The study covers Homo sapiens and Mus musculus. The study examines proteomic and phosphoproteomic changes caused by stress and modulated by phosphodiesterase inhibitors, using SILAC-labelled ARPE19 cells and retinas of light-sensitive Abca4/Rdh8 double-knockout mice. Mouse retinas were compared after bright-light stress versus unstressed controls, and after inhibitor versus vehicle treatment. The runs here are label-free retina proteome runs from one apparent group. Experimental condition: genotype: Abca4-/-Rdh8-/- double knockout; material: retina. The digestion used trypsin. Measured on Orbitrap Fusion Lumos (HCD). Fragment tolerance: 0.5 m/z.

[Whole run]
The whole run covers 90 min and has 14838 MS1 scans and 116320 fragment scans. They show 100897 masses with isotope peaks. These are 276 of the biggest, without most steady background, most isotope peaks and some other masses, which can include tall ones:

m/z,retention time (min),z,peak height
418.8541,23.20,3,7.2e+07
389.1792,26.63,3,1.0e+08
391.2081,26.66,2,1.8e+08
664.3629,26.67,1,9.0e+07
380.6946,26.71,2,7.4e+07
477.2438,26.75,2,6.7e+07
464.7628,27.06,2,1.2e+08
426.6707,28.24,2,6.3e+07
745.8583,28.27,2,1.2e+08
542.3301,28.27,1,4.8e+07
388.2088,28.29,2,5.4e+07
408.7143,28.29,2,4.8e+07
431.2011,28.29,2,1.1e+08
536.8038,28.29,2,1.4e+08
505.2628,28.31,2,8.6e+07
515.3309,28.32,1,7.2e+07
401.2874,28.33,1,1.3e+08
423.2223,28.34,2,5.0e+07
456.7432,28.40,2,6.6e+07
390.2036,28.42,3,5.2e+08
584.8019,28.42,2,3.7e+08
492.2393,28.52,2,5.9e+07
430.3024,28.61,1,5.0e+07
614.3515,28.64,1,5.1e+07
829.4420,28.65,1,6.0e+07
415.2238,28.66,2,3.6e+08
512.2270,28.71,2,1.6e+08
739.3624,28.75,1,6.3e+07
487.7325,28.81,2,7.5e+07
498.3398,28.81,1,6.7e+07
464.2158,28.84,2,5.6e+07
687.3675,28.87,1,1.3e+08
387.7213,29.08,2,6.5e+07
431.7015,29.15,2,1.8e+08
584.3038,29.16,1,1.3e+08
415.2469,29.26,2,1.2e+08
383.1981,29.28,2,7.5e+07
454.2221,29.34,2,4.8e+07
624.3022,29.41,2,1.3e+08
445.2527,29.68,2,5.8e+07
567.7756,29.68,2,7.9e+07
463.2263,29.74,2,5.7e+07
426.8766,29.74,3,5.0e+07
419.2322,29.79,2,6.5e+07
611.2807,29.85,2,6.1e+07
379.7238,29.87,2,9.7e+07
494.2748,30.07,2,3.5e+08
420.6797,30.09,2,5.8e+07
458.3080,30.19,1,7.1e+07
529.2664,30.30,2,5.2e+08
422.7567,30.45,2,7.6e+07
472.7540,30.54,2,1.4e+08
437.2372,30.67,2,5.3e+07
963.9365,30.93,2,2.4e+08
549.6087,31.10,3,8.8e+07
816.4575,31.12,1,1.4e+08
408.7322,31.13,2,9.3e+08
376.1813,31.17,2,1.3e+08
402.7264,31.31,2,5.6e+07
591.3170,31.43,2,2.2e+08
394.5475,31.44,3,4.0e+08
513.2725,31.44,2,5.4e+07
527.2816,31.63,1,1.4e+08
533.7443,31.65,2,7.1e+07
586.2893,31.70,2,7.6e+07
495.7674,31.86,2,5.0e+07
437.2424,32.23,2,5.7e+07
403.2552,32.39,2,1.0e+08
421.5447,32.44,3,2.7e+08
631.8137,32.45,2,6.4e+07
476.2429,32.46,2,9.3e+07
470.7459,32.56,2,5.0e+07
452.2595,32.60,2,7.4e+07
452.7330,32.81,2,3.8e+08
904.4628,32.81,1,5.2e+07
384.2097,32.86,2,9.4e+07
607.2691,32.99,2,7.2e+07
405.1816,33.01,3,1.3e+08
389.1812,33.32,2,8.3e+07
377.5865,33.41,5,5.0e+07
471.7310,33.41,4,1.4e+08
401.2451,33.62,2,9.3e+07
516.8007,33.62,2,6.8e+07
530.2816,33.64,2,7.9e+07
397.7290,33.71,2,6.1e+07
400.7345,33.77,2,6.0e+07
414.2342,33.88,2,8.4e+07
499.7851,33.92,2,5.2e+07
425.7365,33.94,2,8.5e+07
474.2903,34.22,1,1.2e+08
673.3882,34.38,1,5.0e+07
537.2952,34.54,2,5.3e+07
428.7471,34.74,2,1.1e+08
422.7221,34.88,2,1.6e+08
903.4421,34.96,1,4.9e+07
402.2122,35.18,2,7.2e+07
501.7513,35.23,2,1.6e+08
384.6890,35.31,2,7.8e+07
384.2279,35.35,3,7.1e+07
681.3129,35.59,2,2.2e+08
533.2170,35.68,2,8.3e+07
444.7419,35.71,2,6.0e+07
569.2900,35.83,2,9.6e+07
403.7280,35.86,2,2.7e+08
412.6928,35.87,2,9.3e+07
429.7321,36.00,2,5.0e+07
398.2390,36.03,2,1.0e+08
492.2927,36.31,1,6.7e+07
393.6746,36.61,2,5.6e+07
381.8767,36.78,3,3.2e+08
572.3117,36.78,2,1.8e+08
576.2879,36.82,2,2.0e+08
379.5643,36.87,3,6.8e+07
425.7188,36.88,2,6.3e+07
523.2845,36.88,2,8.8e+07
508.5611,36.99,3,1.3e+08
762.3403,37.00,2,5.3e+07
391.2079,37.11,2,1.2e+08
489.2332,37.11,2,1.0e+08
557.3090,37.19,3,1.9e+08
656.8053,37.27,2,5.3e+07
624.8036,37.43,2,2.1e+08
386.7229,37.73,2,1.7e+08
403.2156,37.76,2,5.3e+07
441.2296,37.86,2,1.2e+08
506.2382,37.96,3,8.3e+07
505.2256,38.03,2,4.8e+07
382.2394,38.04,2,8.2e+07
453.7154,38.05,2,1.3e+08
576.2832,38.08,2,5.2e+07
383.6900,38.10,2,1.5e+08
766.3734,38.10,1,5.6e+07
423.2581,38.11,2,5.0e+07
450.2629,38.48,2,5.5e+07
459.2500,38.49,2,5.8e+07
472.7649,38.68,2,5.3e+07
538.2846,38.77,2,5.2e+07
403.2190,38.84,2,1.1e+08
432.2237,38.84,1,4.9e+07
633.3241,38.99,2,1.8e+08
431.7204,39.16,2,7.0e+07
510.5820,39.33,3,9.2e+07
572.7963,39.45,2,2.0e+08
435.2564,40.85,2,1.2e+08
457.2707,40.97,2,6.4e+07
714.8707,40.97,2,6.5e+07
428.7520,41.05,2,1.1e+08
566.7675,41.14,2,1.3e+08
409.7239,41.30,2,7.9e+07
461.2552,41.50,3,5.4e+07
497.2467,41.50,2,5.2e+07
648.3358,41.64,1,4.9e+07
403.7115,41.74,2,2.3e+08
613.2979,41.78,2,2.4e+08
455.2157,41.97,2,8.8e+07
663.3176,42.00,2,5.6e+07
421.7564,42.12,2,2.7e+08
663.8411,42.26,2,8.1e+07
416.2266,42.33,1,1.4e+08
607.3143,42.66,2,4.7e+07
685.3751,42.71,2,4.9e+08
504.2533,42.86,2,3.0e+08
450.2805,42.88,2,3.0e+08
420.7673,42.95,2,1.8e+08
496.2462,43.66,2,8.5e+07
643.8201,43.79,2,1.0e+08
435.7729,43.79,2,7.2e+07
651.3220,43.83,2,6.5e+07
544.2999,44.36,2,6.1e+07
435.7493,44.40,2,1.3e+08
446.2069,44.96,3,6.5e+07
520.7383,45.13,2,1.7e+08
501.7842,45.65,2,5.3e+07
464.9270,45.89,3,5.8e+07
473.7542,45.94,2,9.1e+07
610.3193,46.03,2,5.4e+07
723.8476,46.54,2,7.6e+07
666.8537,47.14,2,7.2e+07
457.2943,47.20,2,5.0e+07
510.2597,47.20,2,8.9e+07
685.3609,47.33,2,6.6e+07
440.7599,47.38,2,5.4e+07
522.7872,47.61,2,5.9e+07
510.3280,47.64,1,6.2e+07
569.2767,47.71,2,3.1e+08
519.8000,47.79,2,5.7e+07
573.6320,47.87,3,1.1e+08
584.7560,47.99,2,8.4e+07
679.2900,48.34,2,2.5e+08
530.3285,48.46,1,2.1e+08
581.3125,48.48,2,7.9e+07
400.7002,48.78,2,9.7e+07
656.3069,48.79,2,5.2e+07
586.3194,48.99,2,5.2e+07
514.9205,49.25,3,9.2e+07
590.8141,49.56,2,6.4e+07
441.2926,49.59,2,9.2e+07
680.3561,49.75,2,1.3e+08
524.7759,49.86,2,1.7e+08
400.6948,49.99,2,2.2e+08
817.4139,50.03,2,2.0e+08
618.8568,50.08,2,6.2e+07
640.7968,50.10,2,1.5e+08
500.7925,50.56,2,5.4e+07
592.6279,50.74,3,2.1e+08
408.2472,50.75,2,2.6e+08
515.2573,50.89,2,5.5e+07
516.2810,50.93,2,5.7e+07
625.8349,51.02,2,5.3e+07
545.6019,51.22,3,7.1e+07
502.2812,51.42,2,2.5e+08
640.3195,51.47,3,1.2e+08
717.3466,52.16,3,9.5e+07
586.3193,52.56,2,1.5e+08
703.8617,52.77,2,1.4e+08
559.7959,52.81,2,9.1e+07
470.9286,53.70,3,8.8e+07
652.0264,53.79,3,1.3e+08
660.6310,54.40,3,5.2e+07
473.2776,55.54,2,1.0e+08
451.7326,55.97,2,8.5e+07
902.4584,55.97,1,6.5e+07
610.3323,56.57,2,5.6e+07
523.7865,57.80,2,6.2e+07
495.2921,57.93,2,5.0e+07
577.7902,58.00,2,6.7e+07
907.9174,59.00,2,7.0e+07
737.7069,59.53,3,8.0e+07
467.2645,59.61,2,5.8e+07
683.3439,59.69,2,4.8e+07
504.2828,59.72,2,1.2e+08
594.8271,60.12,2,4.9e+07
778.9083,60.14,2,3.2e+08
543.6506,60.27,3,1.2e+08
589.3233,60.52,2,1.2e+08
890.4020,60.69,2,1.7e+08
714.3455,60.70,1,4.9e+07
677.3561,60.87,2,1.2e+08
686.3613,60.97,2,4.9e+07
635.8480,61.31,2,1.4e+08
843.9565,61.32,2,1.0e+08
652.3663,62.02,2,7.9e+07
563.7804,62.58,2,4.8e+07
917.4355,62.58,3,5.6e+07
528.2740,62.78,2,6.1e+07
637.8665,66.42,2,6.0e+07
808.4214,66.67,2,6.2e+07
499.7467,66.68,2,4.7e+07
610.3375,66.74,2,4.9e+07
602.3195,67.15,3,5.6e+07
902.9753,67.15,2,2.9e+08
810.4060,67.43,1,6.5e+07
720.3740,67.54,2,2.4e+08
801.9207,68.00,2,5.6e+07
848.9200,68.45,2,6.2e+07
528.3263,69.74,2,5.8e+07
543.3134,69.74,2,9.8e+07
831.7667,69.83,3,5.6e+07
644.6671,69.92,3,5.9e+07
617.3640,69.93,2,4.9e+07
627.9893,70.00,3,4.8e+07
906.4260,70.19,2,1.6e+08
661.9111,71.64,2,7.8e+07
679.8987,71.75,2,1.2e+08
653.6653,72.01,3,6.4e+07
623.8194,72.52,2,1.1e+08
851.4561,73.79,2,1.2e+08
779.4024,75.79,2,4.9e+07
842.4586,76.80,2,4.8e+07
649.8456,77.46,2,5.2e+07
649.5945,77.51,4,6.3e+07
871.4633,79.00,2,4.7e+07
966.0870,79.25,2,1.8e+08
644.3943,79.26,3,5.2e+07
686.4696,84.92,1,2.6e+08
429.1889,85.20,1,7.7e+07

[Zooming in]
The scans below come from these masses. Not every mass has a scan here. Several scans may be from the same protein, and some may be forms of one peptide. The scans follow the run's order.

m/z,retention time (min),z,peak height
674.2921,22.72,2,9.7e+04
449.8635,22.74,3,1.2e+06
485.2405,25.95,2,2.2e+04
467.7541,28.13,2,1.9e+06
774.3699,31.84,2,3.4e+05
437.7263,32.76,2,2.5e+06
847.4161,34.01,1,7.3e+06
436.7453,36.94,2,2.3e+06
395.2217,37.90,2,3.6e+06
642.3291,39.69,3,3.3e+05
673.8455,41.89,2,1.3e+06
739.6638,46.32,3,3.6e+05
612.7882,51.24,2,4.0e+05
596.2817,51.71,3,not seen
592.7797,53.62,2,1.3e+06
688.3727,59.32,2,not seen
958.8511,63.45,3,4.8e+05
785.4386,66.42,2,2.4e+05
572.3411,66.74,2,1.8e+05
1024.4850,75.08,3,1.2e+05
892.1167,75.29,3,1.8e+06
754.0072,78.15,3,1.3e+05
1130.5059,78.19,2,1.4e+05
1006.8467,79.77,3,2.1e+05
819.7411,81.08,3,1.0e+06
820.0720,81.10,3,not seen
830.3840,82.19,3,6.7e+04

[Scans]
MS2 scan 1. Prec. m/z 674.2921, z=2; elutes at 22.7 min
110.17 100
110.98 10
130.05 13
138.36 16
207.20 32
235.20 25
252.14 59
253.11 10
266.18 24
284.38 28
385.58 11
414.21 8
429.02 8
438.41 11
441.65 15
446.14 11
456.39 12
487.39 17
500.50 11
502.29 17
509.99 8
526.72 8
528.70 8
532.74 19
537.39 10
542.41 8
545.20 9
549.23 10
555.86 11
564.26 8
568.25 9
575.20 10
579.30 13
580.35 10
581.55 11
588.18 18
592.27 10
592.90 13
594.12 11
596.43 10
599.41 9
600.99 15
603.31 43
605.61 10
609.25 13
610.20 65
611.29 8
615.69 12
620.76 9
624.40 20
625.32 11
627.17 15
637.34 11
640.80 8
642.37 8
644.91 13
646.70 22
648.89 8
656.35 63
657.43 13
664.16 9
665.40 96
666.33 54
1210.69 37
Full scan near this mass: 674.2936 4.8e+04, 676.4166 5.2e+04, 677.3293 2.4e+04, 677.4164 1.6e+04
Fragment annotation:
456.39 y4
1210.69 y10
252.14 b2 +HN
502.29 b4 +SY
603.31 b5 +T
532.74 b9²⁺
266.18 y2-H2O
235.20 b2-NH3
284.38 y2 or y5-H2O²⁺
665.40 parent-H2O²⁺
Rank 1: HNSYTC[+57.0215]EATHK
Reliability: 0.99

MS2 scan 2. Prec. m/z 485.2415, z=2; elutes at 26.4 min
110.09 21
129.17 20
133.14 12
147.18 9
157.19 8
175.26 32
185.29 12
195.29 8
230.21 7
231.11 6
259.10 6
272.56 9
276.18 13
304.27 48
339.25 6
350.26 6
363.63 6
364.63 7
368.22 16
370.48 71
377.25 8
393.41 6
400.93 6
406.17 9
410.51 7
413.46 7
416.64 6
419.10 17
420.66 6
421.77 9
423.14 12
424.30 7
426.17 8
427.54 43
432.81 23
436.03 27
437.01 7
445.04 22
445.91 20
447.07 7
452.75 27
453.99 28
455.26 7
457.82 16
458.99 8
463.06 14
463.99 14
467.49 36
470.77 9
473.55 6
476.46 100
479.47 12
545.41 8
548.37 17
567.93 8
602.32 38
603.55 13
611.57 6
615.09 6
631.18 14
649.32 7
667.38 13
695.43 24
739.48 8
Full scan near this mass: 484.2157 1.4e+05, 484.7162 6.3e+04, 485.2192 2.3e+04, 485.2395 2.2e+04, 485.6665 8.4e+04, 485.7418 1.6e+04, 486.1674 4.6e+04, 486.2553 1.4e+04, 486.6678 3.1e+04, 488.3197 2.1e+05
Fragment annotation:
175.26 y1 +R
304.27 y2 +E
545.41 y5 +VAA
602.32 y6 +G
739.48 y7 +H
370.48 y7²⁺
368.22 b3 +TEH
157.19 y1-H2O
350.26 b3-H2O
476.46 parent-H2O²⁺
110.09 imm H
Rank 1: TEHGVAAER
Reliability: 0.98

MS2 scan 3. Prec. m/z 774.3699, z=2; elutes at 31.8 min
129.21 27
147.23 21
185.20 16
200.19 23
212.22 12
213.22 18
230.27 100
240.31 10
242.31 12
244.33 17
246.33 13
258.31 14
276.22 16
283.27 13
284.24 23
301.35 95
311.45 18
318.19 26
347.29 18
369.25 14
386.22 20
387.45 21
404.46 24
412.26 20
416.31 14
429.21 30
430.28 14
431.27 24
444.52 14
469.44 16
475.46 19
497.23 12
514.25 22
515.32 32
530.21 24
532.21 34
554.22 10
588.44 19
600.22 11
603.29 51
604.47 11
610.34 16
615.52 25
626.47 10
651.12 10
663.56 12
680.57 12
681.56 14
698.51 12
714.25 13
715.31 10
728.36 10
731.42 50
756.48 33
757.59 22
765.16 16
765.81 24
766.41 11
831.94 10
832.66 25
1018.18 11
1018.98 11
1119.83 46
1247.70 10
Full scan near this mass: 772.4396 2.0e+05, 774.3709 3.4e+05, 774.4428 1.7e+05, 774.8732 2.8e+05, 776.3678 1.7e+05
Fragment annotation:
147.23 y1 +K
276.22 y2 +E
404.46 y3 +Q
532.21 y4 +Q
603.29 y5 +A
731.42 y6 +Q
832.66 y7 +T
1119.83 y10 +TSV
1247.70 y11 +Q
230.27 b2 +DN
301.35 b3 +A
429.21 b4 +Q
530.21 b5 +T
129.21 y1-H2O
258.31 y2-H2O
386.22 y3-H2O
515.32 y4-NH3
212.22 b2-H2O
213.22 b2-NH3
283.27 b3-H2O
284.24 b3-NH3
412.26 b4-NH3
600.22 b6-NH3
698.51 b7-H2O
765.81 parent-H2O²⁺
604.47 y5 13C
Rank 1: DNAQTSVTQAQQEK
Reliability: 0.99

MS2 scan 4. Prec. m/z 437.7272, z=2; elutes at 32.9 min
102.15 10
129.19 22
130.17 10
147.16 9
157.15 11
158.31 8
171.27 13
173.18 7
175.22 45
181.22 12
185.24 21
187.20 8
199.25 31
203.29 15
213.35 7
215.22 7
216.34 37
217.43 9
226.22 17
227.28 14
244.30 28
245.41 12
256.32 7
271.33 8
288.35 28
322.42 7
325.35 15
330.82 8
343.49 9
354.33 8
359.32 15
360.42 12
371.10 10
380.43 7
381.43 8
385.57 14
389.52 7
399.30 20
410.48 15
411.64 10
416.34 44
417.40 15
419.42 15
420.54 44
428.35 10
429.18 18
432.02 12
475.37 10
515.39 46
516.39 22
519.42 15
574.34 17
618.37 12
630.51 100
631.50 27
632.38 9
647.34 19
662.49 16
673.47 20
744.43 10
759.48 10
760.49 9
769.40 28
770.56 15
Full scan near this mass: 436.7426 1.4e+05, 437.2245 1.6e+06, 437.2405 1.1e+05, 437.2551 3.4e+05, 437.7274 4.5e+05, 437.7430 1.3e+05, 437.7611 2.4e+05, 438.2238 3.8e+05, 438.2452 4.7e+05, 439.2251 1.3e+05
Fragment annotation:
175.22 y1 +R
288.35 y2 +L
416.34 y3 +Q
515.39 y4 +V
630.51 y5 +D
759.48 y6 +E
380.43 y6²⁺
244.30 b2 +NE
359.32 b3 +D
157.15 y1-H2O
271.33 y2-NH3
226.22 b2-H2O
216.34 a2
428.35 parent-H2O²⁺
417.40 y3 13C
631.50 y5 13C
Rank 1: NEDVQLR picked at isotope +1
Reliability: 0.90
Alternatives: LMDGVPSR [0.05]
More than one sequence is compatible with the scan.

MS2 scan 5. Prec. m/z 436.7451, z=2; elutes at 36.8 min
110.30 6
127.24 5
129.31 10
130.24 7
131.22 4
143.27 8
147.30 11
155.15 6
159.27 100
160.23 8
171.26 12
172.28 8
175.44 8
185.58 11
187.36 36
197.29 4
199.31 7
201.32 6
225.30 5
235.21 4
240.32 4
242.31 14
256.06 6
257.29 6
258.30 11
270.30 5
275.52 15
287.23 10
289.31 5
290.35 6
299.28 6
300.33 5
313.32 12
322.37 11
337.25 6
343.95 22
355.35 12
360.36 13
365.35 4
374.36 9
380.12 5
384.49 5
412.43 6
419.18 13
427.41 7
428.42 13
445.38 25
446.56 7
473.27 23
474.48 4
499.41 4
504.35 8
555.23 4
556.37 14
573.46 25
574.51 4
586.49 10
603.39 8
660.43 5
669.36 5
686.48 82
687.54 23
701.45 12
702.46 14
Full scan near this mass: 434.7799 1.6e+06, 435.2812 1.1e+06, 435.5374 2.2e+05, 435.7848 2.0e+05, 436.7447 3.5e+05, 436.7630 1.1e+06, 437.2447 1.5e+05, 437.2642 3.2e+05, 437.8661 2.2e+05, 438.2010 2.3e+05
Fragment annotation:
147.30 y1 +K
374.36 y4 +GLG
445.38 y5 +A
573.46 y6 +K
499.41 b5
556.37 b6 +G
129.31 y1-H2O
299.28 y3-H2O
427.41 y5-H2O
446.56 y5 13C
574.51 y6 13C
Rank 1: SPDKAGLGK
Reliability: 0.85
Alternatives: DALGAGVAAK [0.05]
More than one sequence is compatible with the scan.

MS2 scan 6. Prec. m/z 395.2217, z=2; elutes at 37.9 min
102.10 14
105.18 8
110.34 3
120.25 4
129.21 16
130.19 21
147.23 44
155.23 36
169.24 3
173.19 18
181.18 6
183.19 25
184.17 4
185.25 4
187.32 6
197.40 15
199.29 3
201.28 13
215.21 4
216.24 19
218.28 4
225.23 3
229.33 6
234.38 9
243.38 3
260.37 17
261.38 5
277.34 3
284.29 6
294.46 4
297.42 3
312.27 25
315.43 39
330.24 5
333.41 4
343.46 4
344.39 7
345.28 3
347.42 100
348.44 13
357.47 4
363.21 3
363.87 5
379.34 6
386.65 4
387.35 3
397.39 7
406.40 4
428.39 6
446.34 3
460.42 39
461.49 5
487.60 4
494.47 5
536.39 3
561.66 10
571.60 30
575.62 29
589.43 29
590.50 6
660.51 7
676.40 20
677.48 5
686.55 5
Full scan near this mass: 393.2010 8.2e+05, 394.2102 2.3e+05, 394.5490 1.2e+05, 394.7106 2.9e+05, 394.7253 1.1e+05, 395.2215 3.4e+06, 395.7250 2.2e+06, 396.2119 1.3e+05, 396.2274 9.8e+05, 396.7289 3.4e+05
Fragment annotation:
147.23 y1 +K
260.37 y2 +L
347.42 y3 +S
460.42 y4 +I
589.43 y5 +E
660.51 y6 +A
201.28 b2 +EA
129.21 y1-H2O
130.19 y1-NH3
243.38 y2-NH3
183.19 b2-H2O
312.27 b3-H2O
102.10 a1
173.19 a2
461.49 y4 13C
590.50 y5 13C
Rank 1: EAEISLK
Reliability: 0.90

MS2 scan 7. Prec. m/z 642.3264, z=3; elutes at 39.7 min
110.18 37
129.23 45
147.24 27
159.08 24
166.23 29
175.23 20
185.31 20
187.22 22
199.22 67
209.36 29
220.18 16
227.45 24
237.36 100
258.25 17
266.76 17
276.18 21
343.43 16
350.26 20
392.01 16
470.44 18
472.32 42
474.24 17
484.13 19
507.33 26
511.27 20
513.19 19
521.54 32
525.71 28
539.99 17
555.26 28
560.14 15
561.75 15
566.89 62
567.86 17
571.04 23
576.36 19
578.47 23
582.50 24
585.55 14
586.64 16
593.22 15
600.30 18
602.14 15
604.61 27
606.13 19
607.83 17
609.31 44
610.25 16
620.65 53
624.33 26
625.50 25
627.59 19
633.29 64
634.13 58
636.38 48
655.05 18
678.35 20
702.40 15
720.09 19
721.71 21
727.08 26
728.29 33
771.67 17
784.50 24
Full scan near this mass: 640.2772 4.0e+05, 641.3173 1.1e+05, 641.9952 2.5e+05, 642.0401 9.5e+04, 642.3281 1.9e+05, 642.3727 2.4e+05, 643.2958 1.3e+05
Fragment annotation:
147.24 y1 +K
276.18 y2 +E
600.30 y5 +NPL
784.50 y7 +PS
525.71 y9²⁺ +HK
609.31 y15³⁺
237.36 b2 +VH
571.04 b9²⁺
720.09 b12²⁺ +PSN
129.23 y1-H2O
258.25 y2-H2O
636.38 parent-H2O³⁺
110.18 imm H
Rank 1: VHFFTQDHKPSNPLEK picked at isotope +1
Reliability: 0.45
Alternatives: VHFFTQ[+0.9840]DHKPSNPLEK [0.40]; other [0.15]
The extra dalton could be deamidation or an isotope peak.

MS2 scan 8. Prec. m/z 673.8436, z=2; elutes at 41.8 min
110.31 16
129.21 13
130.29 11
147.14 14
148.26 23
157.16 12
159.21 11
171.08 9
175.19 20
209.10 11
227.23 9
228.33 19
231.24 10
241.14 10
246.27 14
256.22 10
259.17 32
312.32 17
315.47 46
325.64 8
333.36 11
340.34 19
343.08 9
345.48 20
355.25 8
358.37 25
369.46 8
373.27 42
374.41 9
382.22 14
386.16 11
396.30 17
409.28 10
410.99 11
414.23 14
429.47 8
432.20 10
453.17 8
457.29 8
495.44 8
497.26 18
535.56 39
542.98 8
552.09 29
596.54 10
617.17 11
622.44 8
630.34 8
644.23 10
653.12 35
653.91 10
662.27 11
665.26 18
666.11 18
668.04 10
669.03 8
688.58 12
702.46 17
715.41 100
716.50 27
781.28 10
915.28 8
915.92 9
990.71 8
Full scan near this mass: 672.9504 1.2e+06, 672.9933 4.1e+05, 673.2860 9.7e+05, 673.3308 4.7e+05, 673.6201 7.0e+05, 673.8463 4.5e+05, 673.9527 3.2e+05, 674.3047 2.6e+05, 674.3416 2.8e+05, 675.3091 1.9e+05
Fragment annotation:
373.27 y3 +PEK
715.41 y7
358.37 y7²⁺
630.34 y13²⁺
175.19 b2 +SS
246.27 b3 +A
432.20 b5 +SV
129.21 y1-H2O
259.17 y2-NH3
355.25 y3-H2O
457.29 y4-NH3
157.16 b2-H2O
414.23 b5-H2O
147.14 y1 or a2
374.41 y3 13C
716.50 y7 13C
Rank 1: SSASVSLPSGTPEK
Reliability: 0.99

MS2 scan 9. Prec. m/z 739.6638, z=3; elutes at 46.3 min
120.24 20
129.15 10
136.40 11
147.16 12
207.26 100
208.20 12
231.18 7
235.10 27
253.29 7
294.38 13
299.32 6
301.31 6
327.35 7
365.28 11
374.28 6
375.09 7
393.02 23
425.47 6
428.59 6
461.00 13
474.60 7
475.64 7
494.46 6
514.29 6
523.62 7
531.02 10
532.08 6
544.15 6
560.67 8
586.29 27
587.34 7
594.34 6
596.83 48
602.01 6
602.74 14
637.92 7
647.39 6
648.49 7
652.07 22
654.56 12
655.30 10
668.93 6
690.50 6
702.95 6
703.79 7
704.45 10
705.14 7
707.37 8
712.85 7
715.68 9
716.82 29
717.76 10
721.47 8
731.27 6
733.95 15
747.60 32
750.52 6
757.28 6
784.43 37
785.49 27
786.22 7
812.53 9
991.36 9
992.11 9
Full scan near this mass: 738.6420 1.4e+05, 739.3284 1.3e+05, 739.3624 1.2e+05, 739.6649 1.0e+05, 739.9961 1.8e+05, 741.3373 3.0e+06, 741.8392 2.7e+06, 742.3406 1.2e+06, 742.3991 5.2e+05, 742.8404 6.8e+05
Fragment annotation:
147.16 y1 +K
294.38 y2 +F
365.28 y3 +A
596.83 y12²⁺
654.56 y13²⁺ +D
747.60 y15²⁺ +SV
991.36 y19²⁺
235.10 b2 +SF
129.15 y1-H2O
750.52 y8-H2O
207.26 a2
120.24 imm F
Rank 1: SFDDEESVDGNRPSSAASAFK picked at isotope +1
Reliability: 0.90

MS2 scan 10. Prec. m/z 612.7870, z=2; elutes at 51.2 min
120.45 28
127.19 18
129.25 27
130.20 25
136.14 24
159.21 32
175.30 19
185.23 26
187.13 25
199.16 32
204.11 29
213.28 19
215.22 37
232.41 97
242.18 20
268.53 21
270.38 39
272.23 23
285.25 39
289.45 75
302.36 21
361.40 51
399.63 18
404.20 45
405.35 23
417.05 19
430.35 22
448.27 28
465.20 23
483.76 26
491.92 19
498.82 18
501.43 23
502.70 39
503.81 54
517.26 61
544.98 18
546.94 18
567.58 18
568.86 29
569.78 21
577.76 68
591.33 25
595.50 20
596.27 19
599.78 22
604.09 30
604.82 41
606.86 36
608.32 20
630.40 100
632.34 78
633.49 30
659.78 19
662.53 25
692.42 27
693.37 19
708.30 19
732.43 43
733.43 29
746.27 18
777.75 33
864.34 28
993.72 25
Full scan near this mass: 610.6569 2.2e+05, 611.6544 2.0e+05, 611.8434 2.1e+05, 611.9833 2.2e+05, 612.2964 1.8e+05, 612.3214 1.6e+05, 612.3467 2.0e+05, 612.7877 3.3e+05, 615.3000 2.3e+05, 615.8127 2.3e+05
Fragment annotation:
175.30 y1 +R
289.45 y2 +N
404.20 y3 +D
517.26 y4 +L
630.40 y5 +L
777.75 y6 +F
993.72 y8 +ES
577.76 y9²⁺ +C[+57.0215]
232.41 b2 +AC[+57.0215]
361.40 b3 +E
448.27 b4 +S
595.50 b5 +F
708.30 b6 +L
272.23 y2-NH3
430.35 b4-H2O
204.11 a2
604.09 parent-H2O²⁺
120.45 imm F
Rank 1: AC[+57.0215]ESFLLDNR
Reliability: 0.99

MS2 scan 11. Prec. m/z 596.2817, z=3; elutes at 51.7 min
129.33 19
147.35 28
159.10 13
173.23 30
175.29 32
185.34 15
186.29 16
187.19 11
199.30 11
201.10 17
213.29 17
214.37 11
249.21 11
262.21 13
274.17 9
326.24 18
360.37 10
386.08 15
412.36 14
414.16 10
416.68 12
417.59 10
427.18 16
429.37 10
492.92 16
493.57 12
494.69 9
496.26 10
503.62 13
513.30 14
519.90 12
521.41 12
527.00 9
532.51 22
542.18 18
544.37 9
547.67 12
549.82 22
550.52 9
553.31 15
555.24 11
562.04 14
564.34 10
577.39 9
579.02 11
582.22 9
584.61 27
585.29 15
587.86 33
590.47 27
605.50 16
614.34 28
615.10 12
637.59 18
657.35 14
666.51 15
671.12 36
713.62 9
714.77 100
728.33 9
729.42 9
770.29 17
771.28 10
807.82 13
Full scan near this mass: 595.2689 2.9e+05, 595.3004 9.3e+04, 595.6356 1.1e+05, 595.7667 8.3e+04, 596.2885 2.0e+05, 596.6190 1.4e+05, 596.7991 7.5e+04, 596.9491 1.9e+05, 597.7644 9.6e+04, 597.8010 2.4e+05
Fragment annotation:
175.29 y1 +R
274.17 y2 +V
657.35 y5 +DHM
770.29 y6 +L
549.82 y10²⁺
671.12 y12²⁺ +LE
714.77 y13²⁺ +S
614.34 y11²⁺ or b13-H2O²⁺
590.47 parent-H2O³⁺
771.28 y6 13C
Rank 1: SSGQSLEDGGVLDHMVR
Reliability: 0.99

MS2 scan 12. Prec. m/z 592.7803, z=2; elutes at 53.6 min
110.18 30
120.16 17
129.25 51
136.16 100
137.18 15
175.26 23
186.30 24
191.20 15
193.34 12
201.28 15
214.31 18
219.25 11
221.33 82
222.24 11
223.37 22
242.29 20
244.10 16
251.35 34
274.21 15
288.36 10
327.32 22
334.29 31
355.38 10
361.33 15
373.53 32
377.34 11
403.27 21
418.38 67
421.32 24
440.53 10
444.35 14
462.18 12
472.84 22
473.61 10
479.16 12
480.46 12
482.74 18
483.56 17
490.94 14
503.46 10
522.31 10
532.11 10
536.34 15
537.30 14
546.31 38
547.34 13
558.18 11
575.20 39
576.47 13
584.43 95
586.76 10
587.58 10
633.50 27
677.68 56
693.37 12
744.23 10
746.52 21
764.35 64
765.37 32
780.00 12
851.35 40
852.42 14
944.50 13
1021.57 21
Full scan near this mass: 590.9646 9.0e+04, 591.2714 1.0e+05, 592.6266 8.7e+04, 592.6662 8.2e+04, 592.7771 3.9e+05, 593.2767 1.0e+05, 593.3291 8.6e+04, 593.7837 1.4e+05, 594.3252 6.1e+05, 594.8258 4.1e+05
Fragment annotation:
175.26 y1 +R
361.33 y2 +W
418.38 y3 +G
546.31 y4 +Q
677.68 y5 +M
764.35 y6 +S
851.35 y7 +S
1021.57 y9 +GL
221.33 b2 +YG
334.29 b3 +L
421.32 b4 +S
403.27 b4-H2O
193.34 a2
547.34 y4 13C
765.37 y6 13C
852.42 y7 13C
Rank 1: YGLSSMQGWR
Reliability: 0.99

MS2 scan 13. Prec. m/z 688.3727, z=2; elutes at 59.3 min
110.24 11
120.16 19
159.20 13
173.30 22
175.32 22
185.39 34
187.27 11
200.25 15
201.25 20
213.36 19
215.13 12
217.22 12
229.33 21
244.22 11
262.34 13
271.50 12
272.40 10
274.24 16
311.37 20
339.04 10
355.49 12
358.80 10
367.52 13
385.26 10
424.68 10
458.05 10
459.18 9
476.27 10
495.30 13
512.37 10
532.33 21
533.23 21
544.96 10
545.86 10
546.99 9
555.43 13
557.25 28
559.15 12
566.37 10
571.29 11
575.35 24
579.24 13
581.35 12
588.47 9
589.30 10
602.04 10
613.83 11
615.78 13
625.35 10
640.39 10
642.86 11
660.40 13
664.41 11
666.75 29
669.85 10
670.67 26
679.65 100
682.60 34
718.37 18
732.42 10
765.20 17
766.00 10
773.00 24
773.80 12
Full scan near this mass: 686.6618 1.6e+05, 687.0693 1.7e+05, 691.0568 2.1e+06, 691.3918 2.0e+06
Fragment annotation:
175.32 y1 +R
262.34 y2 +S
200.25 b2 +QA
512.37 b5 +ALQ
682.60 b7 +VA
495.30 b5-NH3
664.41 b7-H2O
679.65 parent-H2O²⁺
120.16 imm F
Rank 1: QAALQVADGFISR
Reliability: 0.50
Alternatives: other [0.50]

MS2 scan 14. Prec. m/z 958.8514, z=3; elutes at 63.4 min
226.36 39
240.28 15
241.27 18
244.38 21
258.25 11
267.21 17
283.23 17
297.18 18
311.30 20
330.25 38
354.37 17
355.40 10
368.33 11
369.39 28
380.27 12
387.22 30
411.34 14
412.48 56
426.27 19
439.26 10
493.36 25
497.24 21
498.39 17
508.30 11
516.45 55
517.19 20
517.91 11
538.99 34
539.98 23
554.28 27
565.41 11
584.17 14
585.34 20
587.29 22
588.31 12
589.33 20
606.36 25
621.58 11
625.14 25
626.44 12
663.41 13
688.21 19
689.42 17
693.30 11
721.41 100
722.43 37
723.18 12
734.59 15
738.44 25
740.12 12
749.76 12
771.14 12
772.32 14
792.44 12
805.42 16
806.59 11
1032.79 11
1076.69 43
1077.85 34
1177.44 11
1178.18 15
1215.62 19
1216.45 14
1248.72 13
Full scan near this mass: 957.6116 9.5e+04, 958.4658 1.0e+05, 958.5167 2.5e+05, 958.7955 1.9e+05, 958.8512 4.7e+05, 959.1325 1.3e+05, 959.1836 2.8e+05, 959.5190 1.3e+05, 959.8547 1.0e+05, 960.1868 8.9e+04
Fragment annotation:
369.39 y3 +PPR
426.27 y4 +G
497.24 y5 +A
738.44 y7 +LQ
1076.69 y11
538.99 y11²⁺
1248.72 y13 +AT
267.21 b2 +HE
380.27 b3 +L
493.36 b4 +L
606.36 b5 +L
663.41 b6 +G
734.59 b7 +A
805.42 b8 +A
1215.62 b14
749.76 b17²⁺ +GPQ
721.41 y7-NH3
625.14 y13²⁺ or y6
722.43 y7-NH3 13C
1077.85 y11 13C
1216.45 b14 13C
Rank 1: HELLLGAAGAGPGAGPQQATPGALLQAGPPR picked at isotope +1
Reliability: 0.85
Alternatives: other [0.15]

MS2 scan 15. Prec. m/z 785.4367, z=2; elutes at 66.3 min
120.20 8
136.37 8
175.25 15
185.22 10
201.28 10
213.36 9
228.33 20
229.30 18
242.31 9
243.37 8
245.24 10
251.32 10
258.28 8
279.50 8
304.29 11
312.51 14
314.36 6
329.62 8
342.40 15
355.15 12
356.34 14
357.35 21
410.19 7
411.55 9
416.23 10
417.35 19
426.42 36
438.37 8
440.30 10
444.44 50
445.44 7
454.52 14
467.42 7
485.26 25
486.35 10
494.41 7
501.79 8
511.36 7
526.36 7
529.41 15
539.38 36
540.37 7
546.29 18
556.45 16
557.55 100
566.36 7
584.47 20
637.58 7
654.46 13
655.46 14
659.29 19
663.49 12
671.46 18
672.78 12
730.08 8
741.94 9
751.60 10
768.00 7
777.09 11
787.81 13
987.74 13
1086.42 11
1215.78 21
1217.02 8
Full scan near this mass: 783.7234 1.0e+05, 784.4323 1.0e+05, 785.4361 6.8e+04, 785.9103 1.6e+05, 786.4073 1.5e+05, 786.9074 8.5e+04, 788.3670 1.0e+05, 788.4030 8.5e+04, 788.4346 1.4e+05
Fragment annotation:
175.25 y1 +R
417.35 y3 +Q[+0.9840]L
546.29 y4 +E
584.47 b5
655.46 b6 +A
529.41 y4-NH3
438.37 b4-H2O
566.36 b5-H2O
637.58 b6-H2O
556.45 a5
Rank 1: VVQEKAQLQEQ[+0.9840]LR
Reliability: 0.80
Alternatives: VVQEKAQLQ[+0.9840]EQLR [0.05]
The doubt is over which residue is modified.

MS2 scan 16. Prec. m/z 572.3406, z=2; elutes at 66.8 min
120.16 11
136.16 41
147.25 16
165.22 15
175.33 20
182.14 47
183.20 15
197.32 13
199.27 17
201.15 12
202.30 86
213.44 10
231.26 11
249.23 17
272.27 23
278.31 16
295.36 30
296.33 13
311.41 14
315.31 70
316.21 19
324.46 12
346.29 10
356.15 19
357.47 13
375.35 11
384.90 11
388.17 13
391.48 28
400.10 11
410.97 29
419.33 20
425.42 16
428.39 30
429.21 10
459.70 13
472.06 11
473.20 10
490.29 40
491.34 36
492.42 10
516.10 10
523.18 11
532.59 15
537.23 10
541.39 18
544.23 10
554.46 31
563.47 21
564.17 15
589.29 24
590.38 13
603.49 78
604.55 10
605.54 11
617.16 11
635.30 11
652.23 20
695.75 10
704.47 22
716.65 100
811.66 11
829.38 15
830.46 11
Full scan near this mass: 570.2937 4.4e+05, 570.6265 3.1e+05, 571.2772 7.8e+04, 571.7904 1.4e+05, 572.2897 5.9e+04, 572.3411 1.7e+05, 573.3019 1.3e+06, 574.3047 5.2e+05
Fragment annotation:
175.33 y1 +R
391.48 y3 +TD
490.29 y4 +V
603.49 y5 +L
716.65 y6 +L
472.06 y8²⁺ +LL
202.30 b2 +SN
315.31 b3 +L
428.39 b4 +L
541.39 b5 +L
272.27 y2-H2O
563.47 parent-H2O²⁺
429.21 b4 13C
604.55 y5 13C
Rank 1: SNLLLLVTDR
Reliability: 0.99

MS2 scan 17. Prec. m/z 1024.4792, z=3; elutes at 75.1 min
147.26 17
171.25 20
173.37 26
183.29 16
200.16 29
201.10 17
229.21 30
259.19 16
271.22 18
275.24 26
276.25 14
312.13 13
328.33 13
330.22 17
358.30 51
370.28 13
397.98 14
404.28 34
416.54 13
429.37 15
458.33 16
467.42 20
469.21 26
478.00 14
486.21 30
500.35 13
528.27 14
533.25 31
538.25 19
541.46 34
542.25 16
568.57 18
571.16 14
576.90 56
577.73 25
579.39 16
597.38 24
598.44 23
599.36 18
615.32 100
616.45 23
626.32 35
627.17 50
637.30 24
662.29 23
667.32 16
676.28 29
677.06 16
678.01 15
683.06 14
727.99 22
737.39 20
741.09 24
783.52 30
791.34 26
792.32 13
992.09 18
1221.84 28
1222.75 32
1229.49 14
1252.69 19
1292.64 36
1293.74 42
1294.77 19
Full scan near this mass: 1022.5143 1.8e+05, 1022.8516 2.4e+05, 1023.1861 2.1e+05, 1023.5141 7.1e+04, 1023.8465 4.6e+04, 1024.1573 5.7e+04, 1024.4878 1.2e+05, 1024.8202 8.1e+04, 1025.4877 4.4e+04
Fragment annotation:
147.26 y1 +K
275.24 y3 +GA
404.28 y4 +E
533.25 y5 +E
662.29 y6 +E
791.34 y7 +E
1292.64 y12
1229.49 y24²⁺
1293.74 y25²⁺ +E
200.16 b2 +AQ
358.30 b4 +SA
486.21 b5 +Q
615.32 b6 +E
783.52 b8 +PA
1252.69 b13
741.09 b15²⁺ +VE
469.21 b5-NH3
597.38 b6-H2O
259.19 a3
330.22 a4
458.33 a5
616.45 b6 13C
792.32 y7 13C
Rank 1: AQSAQEPAVAQ[+0.9840]AVVEEAVATEAEEEEEGAK
Reliability: 0.40
Alternatives: AQSAQEPAVAQAVVEEAVATEAEEEEEGAK picked at isotope +1 [0.35]; other [0.25]
The extra dalton could be deamidation or an isotope peak.

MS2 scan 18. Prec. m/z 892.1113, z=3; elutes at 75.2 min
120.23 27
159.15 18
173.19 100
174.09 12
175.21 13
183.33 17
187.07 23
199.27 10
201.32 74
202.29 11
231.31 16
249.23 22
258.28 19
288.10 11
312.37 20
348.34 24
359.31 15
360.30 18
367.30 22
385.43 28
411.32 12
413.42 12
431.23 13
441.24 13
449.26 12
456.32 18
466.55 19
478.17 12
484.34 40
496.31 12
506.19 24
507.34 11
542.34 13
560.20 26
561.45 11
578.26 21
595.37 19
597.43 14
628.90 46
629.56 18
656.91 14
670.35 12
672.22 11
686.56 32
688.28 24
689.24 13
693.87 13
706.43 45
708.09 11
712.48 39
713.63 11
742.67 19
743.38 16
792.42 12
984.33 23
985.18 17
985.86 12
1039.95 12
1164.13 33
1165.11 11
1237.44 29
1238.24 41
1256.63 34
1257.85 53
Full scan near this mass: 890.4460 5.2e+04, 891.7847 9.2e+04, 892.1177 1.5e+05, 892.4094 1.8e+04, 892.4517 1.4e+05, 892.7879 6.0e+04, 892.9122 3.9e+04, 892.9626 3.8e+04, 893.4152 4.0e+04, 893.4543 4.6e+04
Fragment annotation:
175.21 y1 +R
312.37 y2 +H
411.32 y3 +V
672.22 y5 +NF
466.55 y8²⁺ +GTT
1256.63 y11 +PID
628.90 y11²⁺
686.56 y12²⁺ +D
792.42 y14²⁺ +VI
656.91 y17³⁺ +PTW
1237.44 y21²⁺
201.32 b2 +TV
348.34 b3 +F
449.26 b4 +T
578.26 b5 +E
706.43 b6 +Q
431.23 b4-H2O
173.19 a2
120.23 imm F
159.15 imm W
Rank 1: TVFTEQPTWVIDPIDGTTNFVHR picked at isotope +1
Reliability: 0.55
Alternatives: TVFTEQPTWVIDPIDGTTN[+0.9840]FVHR [0.10]; TVFTEQ[+0.9840]PTWVIDPIDGTTNFVHR [0.10]; other [0.25]

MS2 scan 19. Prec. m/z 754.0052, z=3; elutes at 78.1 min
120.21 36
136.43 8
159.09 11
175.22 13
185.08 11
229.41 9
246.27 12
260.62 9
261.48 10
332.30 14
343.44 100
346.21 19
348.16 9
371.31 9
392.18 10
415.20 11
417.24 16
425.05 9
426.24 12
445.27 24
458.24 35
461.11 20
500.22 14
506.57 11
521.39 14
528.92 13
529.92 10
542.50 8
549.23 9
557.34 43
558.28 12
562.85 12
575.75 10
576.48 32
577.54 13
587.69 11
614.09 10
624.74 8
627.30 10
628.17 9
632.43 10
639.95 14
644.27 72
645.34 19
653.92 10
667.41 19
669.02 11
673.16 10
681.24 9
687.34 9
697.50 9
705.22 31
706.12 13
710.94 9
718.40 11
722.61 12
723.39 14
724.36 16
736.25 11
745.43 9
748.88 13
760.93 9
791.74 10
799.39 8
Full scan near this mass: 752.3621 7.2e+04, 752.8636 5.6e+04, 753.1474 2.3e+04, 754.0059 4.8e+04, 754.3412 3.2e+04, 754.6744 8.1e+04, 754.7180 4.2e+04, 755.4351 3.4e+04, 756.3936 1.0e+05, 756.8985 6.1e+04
Fragment annotation:
175.22 y1 +R
246.27 y2 +A
343.44 y3 +P
458.24 y4 +D
557.34 y5 +V
644.27 y6 +S
185.08 b2 +PS
445.27 b4 +PY
576.48 b5 +M
723.39 b6 +F
562.85 b9²⁺ +QC[+57.0215]I
705.22 y12²⁺ or b6-H2O
120.21 imm F
577.54 b5 13C
645.34 y6 13C
Rank 1: PSPYMFQC[+57.0215]ITEDFSVDPAR
Reliability: 0.99

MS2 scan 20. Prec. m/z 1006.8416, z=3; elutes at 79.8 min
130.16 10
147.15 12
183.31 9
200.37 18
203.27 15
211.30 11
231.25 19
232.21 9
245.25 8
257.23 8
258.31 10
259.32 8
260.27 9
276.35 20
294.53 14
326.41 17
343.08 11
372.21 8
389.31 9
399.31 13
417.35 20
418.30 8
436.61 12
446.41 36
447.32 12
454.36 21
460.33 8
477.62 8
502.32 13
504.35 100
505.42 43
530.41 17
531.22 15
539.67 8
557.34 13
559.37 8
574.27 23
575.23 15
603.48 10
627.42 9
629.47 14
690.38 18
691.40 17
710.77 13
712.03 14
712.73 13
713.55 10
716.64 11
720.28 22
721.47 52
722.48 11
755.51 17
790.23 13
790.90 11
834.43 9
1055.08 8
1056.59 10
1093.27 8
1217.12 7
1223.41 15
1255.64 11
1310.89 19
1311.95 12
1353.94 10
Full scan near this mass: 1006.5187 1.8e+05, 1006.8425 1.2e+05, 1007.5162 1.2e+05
Fragment annotation:
147.15 y1 +K
276.35 y2 +E
389.31 y3 +L
446.41 y4 +G
574.27 y5 +Q
721.47 y6 +F
834.43 y7 +L
627.42 y10²⁺ +YQQ
1310.89 y11 +G
720.28 y12²⁺ +Q
1056.59 b9
790.90 b14²⁺
1093.27 b19²⁺
1223.41 b21²⁺ +LF
258.31 y2-H2O
557.34 y5-NH3
559.37 b5-NH3
755.51 b13²⁺ or y13²⁺
447.32 y4 13C
722.48 y6 13C
1311.95 y11 13C
Rank 1: EFAN[+0.9840]IHPFVPLDQAQGYQQLFQGLEK
Reliability: 0.50
Alternatives: EFANIHPFVPLDQAQGYQQLFQGLEK picked at isotope +1 [0.25]; EFANIHPFVPLDQ[+0.9840]AQGYQQLFQGLEK [0.05]; EFANIHPFVPLDQAQ[+0.9840]GYQQLFQGLEK [0.05]; other [0.15]

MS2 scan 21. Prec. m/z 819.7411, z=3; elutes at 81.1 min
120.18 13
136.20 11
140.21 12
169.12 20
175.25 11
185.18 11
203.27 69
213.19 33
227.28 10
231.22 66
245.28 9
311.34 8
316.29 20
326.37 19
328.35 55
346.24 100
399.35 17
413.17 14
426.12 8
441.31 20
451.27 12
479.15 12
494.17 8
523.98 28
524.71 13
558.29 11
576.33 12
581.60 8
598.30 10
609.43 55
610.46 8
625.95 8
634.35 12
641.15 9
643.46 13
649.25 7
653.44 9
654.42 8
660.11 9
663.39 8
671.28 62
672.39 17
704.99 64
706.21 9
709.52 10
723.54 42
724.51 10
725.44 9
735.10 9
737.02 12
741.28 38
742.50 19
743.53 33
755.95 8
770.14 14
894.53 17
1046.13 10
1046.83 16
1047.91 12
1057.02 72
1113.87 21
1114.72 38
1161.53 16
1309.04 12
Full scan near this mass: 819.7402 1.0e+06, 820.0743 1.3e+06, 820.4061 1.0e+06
Fragment annotation:
175.25 y1 +R
399.35 y3 +SH
609.43 y5 +PI
723.54 y6 +N
1046.83 y9 +PLI
523.98 y9²⁺
581.60 y10²⁺ +D
634.35 y16³⁺
1057.02 y18²⁺ +PD
704.99 y18³⁺
743.53 y19³⁺ +D
231.22 b2 +TE
346.24 b3 +D
558.29 b5 +PD
671.28 b6 +L
649.25 b11²⁺
213.19 b2-H2O
653.44 b6-H2O
203.27 a2
120.18 imm F
136.20 imm Y
610.46 y5 13C
672.39 b6 13C
724.51 y6 13C
1047.91 y9 13C
Rank 1: TEDPDLPAFYFDPLINPISHR
Reliability: 0.99

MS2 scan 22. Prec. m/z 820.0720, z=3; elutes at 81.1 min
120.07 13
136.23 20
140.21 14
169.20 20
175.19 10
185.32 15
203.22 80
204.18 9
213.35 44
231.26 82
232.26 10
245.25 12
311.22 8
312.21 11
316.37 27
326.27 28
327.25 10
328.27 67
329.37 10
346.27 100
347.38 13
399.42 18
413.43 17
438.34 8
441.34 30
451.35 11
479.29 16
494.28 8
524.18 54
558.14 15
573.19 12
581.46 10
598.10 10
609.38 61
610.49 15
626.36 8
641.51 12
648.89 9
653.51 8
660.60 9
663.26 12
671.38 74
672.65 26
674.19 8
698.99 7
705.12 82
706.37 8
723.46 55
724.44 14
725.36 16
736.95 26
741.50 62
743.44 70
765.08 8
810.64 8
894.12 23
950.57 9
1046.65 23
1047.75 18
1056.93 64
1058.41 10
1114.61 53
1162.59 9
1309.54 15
Compared with scan 21, this peptide measures about 0.99 Da heavier. Shared peaks include scan 21's b6, b11²⁺, y1, y3, y5, y18²⁺, y18³⁺ and y19³⁺.
Fragment annotation:
175.19 y1 +R
312.21 y2 +H
399.42 y3 +S
609.38 y5 +PI
950.57 y8 +LIN[+0.9840]
1047.75 y9 +P
736.95 y12²⁺ +YFD
810.64 y13²⁺ +F
1056.93 y18²⁺
705.12 y18³⁺
1114.61 y19²⁺ +D
743.44 y19³⁺
231.26 b2 +TE
346.27 b3 +D
671.38 b6 +PDL
648.89 b11²⁺
328.27 b3-H2O
653.51 b6-H2O
203.22 a2
120.07 imm F
136.23 imm Y
610.49 y5 13C
Rank 1: TEDPDLPAFYFDPLIN[+0.9840]PISHR
Reliability: 0.85
Alternatives: other [0.15]

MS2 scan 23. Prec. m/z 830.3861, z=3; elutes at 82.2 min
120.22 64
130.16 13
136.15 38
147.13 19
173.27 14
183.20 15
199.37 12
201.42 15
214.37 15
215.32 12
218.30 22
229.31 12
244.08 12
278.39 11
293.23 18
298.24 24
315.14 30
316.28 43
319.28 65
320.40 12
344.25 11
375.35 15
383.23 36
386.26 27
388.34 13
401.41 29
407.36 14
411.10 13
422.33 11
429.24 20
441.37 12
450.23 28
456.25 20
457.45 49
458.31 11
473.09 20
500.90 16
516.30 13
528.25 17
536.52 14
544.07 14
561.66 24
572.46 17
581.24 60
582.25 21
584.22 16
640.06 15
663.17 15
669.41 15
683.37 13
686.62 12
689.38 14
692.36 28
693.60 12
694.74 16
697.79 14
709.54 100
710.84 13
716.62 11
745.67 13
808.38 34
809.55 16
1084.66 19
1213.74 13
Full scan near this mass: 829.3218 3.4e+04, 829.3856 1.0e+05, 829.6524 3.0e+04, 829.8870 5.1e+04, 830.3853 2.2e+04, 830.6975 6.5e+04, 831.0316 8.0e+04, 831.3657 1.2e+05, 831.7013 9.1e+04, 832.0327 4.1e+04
Fragment annotation: -
Rank 1: unassigned

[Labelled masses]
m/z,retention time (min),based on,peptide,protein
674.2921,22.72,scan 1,HNSYTC[+57.0215]EATHK,Igk
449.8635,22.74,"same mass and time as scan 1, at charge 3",HNSYTC[+57.0215]EATHK,Igk
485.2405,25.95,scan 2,TEHGVAAER,Acot11
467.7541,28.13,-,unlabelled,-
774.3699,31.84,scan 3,DNAQTSVTQAQQEK,Numa1
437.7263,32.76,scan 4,NEDVQLR picked at isotope +1,-
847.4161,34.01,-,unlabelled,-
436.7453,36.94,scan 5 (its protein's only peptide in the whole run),SPDKAGLGK,GUCA1C (rests on one peptide)
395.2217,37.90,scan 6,EAEISLK,Psip1
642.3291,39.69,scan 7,VHFFTQDHKPSNPLEK picked at isotope +1 (uncertain),Ppm1a
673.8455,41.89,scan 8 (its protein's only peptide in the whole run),SSASVSLPSGTPEK,Uncharacterized protein (Q99PL9) (rests on one peptide)
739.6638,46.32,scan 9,SFDDEESVDGNRPSSAASAFK picked at isotope +1,Clasp2
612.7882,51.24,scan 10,AC[+57.0215]ESFLLDNR,Acot11
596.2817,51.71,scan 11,SSGQSLEDGGVLDHMVR,Ankrd33b
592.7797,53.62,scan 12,YGLSSMQGWR,Ppm1a (or a close relative)
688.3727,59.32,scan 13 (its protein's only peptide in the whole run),QAALQVADGFISR (uncertain),"Capg, if the peptide is right (rests on one peptide)"
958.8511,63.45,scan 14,HELLLGAAGAGPGAGPQQATPGALLQAGPPR picked at isotope +1,Snrnp40
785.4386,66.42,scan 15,VVQEKAQLQEQ[+0.9840]LR (site uncertain),Numa1
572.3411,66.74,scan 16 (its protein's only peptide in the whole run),SNLLLLVTDR,Cacna2d4 (rests on one peptide)
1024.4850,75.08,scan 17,AQSAQEPAVAQ[+0.9840]AVVEEAVATEAEEEEEGAK (only a guess),"Iqsec3, if the peptide is right"
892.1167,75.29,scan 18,TVFTEQPTWVIDPIDGTTNFVHR picked at isotope +1 (uncertain),"a variant or close relative of Impa1, if the peptide is right"
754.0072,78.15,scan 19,PSPYMFQC[+57.0215]ITEDFSVDPAR,Pdxp
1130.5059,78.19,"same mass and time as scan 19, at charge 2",PSPYMFQC[+57.0215]ITEDFSVDPAR,Pdxp
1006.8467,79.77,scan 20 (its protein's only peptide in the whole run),EFAN[+0.9840]IHPFVPLDQAQGYQQLFQGLEK (modification uncertain),Gldc (rests on one peptide)
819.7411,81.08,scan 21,TEDPDLPAFYFDPLINPISHR,Prpf8
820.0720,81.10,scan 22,TEDPDLPAFYFDPLIN[+0.9840]PISHR,Prpf8
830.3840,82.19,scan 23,unlabelled,-

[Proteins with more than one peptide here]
- Scans 2 and 10: 2 peptides of Acyl-coenzyme A thioesterase 11 (Acot11, Q8VHQ9). These scans cover residues 174-182 and 575-584 of its 594 residues.
- Scans 3 and 15: 2 peptides of Nuclear mitotic apparatus protein 1 (Numa1, E9Q7G0). These scans cover residues 626-639 and 687-699 of its 2094 residues.
- Scans 7 and 12: 2 peptides of Protein phosphatase 1A (Ppm1a, P49443). These scans cover residues 24-33 and 157-172 of its 382 residues. 1 of the peptides could also come from a close relative.